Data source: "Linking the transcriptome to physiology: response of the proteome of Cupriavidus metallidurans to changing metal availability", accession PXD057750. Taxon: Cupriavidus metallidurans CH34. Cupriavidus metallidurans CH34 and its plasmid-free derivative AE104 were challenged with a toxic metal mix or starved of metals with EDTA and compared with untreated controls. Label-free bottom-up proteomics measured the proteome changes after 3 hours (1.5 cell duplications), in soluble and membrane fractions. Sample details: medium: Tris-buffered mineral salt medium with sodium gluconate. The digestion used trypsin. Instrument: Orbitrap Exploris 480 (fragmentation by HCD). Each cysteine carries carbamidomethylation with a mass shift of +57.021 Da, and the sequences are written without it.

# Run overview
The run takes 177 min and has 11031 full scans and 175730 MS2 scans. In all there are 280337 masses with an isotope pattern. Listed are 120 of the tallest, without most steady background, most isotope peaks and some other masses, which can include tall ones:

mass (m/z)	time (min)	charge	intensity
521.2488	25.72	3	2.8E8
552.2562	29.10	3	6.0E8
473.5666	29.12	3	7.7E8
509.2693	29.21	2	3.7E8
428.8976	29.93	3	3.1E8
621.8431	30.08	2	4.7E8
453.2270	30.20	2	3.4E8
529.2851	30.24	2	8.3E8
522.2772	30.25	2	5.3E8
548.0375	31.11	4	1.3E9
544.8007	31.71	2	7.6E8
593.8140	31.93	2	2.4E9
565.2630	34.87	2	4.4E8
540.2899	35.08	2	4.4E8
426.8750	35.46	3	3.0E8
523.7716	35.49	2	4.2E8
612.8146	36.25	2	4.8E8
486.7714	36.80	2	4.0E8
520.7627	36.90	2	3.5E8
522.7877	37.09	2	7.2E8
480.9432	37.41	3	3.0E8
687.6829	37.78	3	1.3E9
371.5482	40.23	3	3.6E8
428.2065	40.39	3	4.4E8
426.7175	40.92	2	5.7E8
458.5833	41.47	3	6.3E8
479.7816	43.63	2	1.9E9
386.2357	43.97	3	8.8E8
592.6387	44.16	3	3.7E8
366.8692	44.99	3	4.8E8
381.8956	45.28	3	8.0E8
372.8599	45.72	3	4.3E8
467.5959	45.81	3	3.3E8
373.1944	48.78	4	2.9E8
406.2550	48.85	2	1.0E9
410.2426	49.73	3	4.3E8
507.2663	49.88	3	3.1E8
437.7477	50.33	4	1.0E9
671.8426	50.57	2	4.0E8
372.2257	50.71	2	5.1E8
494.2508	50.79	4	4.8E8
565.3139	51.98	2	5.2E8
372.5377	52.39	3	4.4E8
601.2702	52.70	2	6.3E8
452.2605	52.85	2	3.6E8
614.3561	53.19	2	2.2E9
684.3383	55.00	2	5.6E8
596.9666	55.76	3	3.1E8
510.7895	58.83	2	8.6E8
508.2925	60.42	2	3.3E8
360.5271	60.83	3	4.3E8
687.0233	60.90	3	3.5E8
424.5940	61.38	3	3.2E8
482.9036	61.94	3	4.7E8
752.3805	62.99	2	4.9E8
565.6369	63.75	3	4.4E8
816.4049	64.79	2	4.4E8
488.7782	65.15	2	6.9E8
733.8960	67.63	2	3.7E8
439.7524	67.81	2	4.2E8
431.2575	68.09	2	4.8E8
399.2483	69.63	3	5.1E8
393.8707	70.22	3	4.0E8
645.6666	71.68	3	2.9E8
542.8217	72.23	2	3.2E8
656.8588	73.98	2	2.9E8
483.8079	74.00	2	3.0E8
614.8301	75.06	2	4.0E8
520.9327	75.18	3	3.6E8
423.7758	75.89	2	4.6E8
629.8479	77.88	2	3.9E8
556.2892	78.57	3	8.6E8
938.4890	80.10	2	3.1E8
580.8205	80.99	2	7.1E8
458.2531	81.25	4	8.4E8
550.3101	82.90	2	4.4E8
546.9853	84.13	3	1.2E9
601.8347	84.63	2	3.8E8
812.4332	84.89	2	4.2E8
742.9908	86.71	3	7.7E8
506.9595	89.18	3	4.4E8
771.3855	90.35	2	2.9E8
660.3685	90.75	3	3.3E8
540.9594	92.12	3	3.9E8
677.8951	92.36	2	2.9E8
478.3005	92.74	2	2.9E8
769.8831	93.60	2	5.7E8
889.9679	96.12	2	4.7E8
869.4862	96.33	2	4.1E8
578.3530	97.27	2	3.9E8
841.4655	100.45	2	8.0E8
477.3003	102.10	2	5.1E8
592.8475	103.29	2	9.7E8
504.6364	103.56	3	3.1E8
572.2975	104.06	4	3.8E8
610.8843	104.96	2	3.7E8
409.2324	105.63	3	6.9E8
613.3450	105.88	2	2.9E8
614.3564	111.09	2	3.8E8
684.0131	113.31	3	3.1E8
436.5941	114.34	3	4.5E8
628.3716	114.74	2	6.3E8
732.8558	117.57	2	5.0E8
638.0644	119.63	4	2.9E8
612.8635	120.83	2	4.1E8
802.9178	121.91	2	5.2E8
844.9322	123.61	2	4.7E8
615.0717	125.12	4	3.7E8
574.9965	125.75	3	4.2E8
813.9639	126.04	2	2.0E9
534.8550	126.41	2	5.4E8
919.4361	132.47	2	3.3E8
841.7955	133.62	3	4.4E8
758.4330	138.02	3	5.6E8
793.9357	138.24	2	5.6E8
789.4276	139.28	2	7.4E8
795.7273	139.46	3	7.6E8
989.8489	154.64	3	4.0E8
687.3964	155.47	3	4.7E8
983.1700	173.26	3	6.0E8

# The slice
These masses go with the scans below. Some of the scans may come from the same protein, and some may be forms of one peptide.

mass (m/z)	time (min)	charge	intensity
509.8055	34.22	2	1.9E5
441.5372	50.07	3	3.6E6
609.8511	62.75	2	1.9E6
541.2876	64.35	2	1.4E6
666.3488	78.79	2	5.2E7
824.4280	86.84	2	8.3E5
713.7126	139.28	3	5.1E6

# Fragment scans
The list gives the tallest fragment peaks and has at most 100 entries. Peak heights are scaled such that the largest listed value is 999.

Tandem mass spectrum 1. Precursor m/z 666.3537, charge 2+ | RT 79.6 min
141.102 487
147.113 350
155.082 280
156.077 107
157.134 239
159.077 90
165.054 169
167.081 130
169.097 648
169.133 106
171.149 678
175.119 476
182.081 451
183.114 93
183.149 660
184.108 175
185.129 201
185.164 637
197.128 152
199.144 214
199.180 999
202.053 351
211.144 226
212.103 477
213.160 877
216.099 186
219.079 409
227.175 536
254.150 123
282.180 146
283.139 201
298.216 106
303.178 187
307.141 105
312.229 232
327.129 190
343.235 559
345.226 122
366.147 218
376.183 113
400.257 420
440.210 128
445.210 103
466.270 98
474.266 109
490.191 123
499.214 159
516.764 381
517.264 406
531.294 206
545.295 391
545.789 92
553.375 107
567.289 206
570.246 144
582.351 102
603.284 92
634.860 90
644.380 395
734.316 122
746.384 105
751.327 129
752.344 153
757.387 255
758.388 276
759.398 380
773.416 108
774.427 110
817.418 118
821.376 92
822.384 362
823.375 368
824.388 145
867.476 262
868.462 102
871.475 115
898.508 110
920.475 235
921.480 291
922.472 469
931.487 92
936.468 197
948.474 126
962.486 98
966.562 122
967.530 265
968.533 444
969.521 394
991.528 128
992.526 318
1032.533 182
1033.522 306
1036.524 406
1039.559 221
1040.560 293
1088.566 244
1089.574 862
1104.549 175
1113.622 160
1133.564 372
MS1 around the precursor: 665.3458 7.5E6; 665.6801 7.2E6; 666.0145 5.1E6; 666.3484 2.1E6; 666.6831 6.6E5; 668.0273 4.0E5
Interpretation: VVPNYDLMGPVK
Certainty: firm
Fragment matches:
a2: 171.149
y3: 343.235
y8: 922.472
y4: 400.257
y9: 1036.524
y6: 644.380
y7: 759.398
y10: 1133.564
y1: 147.113
b2: 199.144
y10^2: 567.289
y5: 531.294

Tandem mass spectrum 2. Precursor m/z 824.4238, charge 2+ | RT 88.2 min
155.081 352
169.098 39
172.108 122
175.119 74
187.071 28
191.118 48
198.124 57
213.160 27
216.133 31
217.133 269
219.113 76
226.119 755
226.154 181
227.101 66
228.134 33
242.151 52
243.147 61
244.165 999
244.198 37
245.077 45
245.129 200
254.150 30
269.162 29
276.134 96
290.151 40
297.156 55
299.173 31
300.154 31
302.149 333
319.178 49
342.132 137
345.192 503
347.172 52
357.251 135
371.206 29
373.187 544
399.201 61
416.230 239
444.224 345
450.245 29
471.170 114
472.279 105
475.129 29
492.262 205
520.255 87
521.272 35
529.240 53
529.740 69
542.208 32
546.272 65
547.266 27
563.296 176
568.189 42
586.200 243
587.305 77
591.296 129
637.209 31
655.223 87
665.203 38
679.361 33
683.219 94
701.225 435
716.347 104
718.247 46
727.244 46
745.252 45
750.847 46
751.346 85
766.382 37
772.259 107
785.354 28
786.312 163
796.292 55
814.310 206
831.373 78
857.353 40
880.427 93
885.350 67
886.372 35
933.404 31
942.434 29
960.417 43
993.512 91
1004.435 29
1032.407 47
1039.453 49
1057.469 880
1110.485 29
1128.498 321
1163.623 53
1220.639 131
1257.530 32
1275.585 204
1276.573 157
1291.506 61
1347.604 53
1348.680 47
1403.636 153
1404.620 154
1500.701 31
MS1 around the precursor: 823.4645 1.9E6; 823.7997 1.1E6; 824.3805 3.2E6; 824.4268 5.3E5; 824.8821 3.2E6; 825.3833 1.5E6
Interpretation: ADLQGGLLNSSAAGFAR
Certainty: good
Fragment matches:
y13: 1220.639
y9: 880.427
y10: 993.512
y1: 175.119
y12: 1163.623
y14: 1348.680
y8: 766.382
y7: 679.361
b3: 300.154
y4: 450.245
b2: 187.071
Another precursor seems to contribute: FPGAFAPEDEDDLPK [z=2] - y2 244.165, b2 245.129, b3 302.149, y3 357.251, b4 373.187, y4 472.279, b5 520.255, y5 587.305, b6 591.296, y6 716.347, y7 831.373, y8 960.417, y9 1057.469, y10 1128.498, b12 1291.506, y13 1403.636

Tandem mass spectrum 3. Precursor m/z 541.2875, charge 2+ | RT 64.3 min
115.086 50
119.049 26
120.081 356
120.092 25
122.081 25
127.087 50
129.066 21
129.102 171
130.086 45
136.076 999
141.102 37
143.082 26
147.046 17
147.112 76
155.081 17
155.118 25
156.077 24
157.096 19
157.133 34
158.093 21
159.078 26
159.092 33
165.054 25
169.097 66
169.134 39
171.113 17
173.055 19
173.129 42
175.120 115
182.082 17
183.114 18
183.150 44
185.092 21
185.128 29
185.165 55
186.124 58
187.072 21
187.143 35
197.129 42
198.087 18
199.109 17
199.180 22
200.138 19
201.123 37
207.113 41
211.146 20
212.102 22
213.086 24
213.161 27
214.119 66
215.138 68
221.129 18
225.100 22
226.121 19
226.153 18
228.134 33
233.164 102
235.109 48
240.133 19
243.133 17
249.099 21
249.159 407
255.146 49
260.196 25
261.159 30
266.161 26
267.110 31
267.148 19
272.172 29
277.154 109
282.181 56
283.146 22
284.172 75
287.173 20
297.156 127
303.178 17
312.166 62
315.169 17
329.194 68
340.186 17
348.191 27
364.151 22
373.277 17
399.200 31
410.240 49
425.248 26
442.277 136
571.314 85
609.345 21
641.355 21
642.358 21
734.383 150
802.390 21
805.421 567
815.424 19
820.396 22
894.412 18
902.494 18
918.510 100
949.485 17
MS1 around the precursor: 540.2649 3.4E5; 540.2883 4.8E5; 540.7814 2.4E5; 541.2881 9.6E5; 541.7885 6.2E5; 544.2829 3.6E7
Interpretation: YLAYELGPR
Certainty: firm
Fragment matches:
imm. Y: 136.076
y7: 805.421
a2: 249.159
y6: 734.383
y4: 442.277
y1: 175.120
b2: 277.154
y8: 918.510
y5: 571.314
y3: 329.194
internal-EL-CO: 215.138
y3-NH3: 312.166
internal-GP-CO: 127.087
y2-NH3: 255.146
internal-AY: 235.109
internal-AY-CO: 207.113
internal-LA-CO: 157.133
y2: 272.172
internal-LA: 185.128
b3: 348.191
y4-NH3: 425.248
internal-AYE: 364.151
y1-NH3: 158.093
internal-EL: 243.133
internal-GP: 155.081
internal-LG: 171.113

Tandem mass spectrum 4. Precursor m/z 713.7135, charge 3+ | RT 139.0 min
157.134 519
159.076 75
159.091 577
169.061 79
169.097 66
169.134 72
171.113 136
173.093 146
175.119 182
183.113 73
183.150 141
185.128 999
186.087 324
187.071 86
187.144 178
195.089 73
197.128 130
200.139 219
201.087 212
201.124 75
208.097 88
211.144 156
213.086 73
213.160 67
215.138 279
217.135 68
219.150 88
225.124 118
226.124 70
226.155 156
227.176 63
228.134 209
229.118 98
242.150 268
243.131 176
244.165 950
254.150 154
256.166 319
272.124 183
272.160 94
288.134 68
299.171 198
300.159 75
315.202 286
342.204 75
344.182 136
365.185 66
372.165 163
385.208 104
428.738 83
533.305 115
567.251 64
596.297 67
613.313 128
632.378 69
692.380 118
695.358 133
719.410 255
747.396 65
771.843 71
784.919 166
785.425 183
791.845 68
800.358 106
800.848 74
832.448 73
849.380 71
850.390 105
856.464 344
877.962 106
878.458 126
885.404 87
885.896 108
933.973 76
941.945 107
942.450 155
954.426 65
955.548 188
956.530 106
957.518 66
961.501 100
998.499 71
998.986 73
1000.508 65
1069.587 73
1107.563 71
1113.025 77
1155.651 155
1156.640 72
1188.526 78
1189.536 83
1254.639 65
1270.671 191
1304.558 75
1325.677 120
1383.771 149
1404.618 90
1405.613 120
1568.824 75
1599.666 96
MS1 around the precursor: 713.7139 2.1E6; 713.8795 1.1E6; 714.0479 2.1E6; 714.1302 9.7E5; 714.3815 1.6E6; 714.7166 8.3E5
Interpretation: IAAEWGQLDSLVHSVAFAPK
Certainty: firm
Fragment matches:
b2: 185.128
y2: 244.165
imm. W: 159.091
a2: 157.134
y8: 856.464
internal-GQ: 186.087
b3: 256.166
y3: 315.202
y7: 719.410
internal-AE: 201.087
y12: 1270.671
y9: 955.548
internal-AAE: 272.124
y15^2 M+1: 785.425
y15^2: 784.919
internal-WGQ: 372.165
y2-H2O: 226.155
y11: 1155.651
y13: 1383.771
internal-AE-CO: 173.093
internal-VA: 171.113
y16^2 M+1: 878.458
y13^2: 692.380
y5: 533.305
y16^2: 877.962
b4: 385.208
internal-LD: 229.118
y8^2: 428.738
y17-NH3^2: 933.973
y15: 1568.824
internal-SL: 201.124
internal-SL-H2O: 183.113
y6: 632.378
internal-LV: 213.160
internal-AP: 169.097
y14-H2O^2: 747.396
Another precursor seems to contribute: LQGITLEVIIAVGHTDSFGSDKYNDR [z=4] - y1 175.119, b2 242.150, b3 299.171, y4 567.251, y8 954.426, y10 1188.526

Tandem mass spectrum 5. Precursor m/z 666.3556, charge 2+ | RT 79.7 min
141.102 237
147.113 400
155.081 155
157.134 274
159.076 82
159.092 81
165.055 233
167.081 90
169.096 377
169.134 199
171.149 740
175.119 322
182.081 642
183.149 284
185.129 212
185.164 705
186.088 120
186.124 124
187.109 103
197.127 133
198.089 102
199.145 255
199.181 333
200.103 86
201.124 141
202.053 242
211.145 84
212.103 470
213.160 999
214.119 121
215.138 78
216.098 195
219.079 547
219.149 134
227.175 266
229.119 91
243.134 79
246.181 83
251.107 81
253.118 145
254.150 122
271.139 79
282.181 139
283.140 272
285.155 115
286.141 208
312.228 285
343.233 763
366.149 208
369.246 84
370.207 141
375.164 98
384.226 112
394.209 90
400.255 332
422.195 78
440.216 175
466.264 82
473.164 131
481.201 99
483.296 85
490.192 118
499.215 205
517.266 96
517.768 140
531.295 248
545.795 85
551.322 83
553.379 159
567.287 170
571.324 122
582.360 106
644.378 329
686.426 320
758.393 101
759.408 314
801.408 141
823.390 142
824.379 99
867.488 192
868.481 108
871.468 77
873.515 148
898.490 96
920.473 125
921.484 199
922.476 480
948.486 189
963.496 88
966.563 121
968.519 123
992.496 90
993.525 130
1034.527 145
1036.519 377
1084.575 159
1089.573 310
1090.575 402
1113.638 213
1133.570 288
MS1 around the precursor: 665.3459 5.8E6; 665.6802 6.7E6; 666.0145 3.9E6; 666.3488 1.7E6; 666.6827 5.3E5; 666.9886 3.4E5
The same precursor as scan 1 and at about the same time. Shared peaks include that scan's y4, y5, y6, y7, y8, y9, y10 and y10^2.
Interpretation: VVPNYDLMGPVK
Certainty: firm
Fragment matches:
y3: 343.233
a2: 171.149
y8: 922.476
y1: 147.113
y9: 1036.519
y4: 400.255
y6: 644.378
y7: 759.408
y10: 1133.570
b2: 199.145
y5: 531.295
y10^2: 567.287
b7: 801.408
internal-GPV: 254.150
internal-PNYD: 490.192
internal-PNY: 375.164
y2: 246.181

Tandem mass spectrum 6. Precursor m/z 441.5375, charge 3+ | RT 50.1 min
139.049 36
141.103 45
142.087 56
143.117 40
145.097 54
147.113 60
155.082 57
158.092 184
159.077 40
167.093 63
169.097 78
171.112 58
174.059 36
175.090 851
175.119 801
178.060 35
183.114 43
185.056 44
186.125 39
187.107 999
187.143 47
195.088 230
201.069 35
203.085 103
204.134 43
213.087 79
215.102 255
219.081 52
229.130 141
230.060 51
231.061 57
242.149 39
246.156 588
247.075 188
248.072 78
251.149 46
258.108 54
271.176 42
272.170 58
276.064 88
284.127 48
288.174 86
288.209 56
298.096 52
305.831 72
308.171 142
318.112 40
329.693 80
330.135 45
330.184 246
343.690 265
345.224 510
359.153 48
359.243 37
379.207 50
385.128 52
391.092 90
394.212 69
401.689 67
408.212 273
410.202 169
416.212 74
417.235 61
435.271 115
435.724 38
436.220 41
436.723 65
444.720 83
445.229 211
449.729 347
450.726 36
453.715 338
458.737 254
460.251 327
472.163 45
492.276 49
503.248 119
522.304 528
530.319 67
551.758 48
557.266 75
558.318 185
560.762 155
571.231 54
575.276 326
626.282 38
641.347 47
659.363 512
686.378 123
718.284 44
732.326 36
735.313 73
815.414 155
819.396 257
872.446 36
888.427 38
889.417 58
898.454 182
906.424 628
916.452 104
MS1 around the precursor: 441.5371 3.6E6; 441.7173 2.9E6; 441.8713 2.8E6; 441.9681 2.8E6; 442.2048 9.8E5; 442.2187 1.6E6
Interpretation: AMDVSCHSFIR
Certainty: firm
Fragment matches:
a2: 175.090
y1: 175.119
y7: 906.424
y4: 522.304
y5: 659.363
y7^2: 453.715
y6: 819.396
y5^2: 330.184
y1-NH3: 158.092
y6^2: 410.202
y9^2: 560.762
y8^2: 503.248
y3: 435.271
b2: 203.085
y6-NH3^2: 401.689
internal-SCH: 385.128
y9-H2O^2: 551.758
y5-H2O: 641.347
internal-SCHS: 472.163
y2-NH3: 271.176
b3: 318.112
y10^2: 626.282

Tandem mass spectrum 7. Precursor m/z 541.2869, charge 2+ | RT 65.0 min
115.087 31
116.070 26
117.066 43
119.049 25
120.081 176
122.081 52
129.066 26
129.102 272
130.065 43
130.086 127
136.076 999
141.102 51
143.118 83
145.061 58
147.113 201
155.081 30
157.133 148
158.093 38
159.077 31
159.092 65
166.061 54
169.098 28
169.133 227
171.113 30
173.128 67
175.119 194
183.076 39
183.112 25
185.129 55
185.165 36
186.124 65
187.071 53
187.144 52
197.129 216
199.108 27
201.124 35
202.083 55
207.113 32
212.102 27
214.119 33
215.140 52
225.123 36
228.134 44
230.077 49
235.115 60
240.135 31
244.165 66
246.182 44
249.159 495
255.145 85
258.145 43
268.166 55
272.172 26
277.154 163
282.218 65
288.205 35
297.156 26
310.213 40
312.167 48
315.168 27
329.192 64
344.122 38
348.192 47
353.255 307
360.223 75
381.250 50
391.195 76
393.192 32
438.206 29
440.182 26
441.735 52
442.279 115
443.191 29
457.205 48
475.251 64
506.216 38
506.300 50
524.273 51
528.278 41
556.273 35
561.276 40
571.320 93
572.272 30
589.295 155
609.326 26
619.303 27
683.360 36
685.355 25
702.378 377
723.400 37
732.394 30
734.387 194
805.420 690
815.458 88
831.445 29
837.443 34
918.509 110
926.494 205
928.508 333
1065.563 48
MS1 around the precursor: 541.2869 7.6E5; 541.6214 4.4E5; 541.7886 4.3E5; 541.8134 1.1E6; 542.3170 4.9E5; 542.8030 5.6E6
Same precursor as scan 3. Shared peaks include scan 3's y1, y2, y3, y4, y5, y6, y7 and y8.
Interpretation: YLAYELGPR
Certainty: firm
Fragment matches:
imm. Y: 136.076
y7: 805.420
a2: 249.159
y6: 734.387
y1: 175.119
b2: 277.154
y4: 442.279
y8: 918.509
y5: 571.320
y2-NH3: 255.145
y3: 329.192
internal-LGP: 268.166
y3-NH3: 312.167
b3: 348.192
y1-NH3: 158.093
y2: 272.172
Another precursor seems to contribute: SGLSNVHPVLIDSER [z=3] - b2 145.061, b3 258.145, y3 391.195, y5 619.303, y6 732.394, y8 928.508, y9 1065.563

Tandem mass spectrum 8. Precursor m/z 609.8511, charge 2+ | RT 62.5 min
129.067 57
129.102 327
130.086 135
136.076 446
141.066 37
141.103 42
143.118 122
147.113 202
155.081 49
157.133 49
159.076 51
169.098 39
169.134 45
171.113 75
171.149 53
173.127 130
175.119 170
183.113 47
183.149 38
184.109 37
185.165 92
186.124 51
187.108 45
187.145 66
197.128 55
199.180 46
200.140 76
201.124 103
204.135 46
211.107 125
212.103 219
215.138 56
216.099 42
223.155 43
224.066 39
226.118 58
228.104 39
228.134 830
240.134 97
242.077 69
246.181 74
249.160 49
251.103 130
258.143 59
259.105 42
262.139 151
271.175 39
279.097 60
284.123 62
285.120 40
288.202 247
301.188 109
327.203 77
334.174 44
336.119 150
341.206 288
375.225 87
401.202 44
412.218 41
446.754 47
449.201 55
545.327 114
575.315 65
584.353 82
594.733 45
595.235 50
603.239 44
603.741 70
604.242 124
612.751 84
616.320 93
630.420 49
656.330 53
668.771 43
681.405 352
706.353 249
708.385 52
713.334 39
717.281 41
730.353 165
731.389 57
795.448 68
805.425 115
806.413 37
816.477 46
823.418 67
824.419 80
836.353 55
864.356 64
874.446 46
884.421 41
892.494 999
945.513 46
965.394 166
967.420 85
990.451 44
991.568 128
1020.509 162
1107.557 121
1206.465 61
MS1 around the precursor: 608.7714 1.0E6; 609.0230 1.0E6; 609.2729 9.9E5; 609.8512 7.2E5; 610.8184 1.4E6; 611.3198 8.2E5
Interpretation: VQVPNPPLAGAR
Certainty: firm
Fragment matches:
y9: 892.494
b2: 228.134
y7: 681.405
y7^2: 341.206
y1: 175.119
y10: 991.568
b2-NH3: 211.107
y6: 584.353
b3: 327.203
a2: 200.140
y8: 795.448
y9^2: 446.754

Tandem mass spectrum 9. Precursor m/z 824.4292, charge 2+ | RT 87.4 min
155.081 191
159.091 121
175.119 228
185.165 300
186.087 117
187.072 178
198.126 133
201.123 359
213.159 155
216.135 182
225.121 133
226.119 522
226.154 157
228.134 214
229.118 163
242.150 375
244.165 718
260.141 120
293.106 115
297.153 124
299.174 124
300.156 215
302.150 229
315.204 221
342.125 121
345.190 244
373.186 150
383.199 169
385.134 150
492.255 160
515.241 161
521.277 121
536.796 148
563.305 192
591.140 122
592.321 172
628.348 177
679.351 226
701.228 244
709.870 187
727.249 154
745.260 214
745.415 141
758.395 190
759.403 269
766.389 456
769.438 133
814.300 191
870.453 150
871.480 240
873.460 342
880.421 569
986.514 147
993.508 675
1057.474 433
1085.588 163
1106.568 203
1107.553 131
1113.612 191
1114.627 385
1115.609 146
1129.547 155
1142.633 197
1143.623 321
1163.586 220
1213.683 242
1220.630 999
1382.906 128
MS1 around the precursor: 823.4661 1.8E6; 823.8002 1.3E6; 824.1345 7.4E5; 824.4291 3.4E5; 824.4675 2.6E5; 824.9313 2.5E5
Same precursor as scan 2. The peaks in common include that scan's b2, b3, y1, y7, y8, y9, y10 and y13.
Interpretation: ADLQGGLLNSSAAGFAR
Certainty: firm
Fragment matches:
y13: 1220.630
y10: 993.508
y9: 880.421
y8: 766.389
y1: 175.119
y7: 679.351
b3: 300.156
internal-GGL: 228.134
b2: 187.072
y6: 592.321
y5: 521.277

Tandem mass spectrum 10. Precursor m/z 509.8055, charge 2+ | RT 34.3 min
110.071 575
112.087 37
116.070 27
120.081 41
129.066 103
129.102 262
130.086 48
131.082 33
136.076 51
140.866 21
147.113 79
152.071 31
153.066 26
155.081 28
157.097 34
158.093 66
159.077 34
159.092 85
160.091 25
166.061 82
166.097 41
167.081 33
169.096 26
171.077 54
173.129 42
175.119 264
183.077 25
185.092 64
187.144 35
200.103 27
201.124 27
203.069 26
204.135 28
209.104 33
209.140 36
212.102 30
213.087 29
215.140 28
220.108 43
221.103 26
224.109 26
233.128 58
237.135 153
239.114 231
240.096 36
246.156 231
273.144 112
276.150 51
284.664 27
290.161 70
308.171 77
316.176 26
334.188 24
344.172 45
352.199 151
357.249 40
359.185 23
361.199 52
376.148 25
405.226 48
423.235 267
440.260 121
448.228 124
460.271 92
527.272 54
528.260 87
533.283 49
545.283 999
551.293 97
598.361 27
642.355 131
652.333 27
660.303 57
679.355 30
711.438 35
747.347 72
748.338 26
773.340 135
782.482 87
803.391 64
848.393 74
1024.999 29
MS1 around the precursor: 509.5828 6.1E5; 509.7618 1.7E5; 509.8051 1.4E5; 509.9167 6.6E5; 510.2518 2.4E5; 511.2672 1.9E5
Interpretation: VHAISPGPLK
Certainty: firm
Fragment matches:
imm. H: 110.071
y1-H2O: 129.102
b2: 237.135
y9^2: 460.271
y8: 782.482
y1: 147.113
b3: 308.171
b3-H2O: 290.161
y1-NH3: 130.086
y3: 357.249
a2: 209.140
y7: 711.438
y6: 598.361
Another precursor seems to contribute: HTLAQQTSDPSWR [z=3] - y1 175.119, b2 239.114, b3 352.199, y2 361.199, b4 423.235, y3 448.228, y4 545.283, b5 551.293, b6 679.355, y7 848.393

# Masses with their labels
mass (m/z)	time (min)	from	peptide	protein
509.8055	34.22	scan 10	VHAISPGPLK	fabI
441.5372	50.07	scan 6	AMDVSCHSFIR	fabI
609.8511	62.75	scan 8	VQVPNPPLAGAR	fabI
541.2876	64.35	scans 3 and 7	YLAYELGPR	fabI
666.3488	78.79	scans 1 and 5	VVPNYDLMGPVK	fabI
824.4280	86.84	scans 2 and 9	ADLQGGLLNSSAAGFAR	fabI
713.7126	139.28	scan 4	IAAEWGQLDSLVHSVAFAPK	fabI

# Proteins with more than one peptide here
- Scans 1, 2, 3, 4, 5, 6, 7, 8, 9 and 10: 7 peptides of Enoyl-[acyl-carrier-protein] reductase [NADH] (fabI, Q1LQX5). These scans cover residues 2-13, 83-130, 156-167, 176-184 and 188-197 of its 259 residues.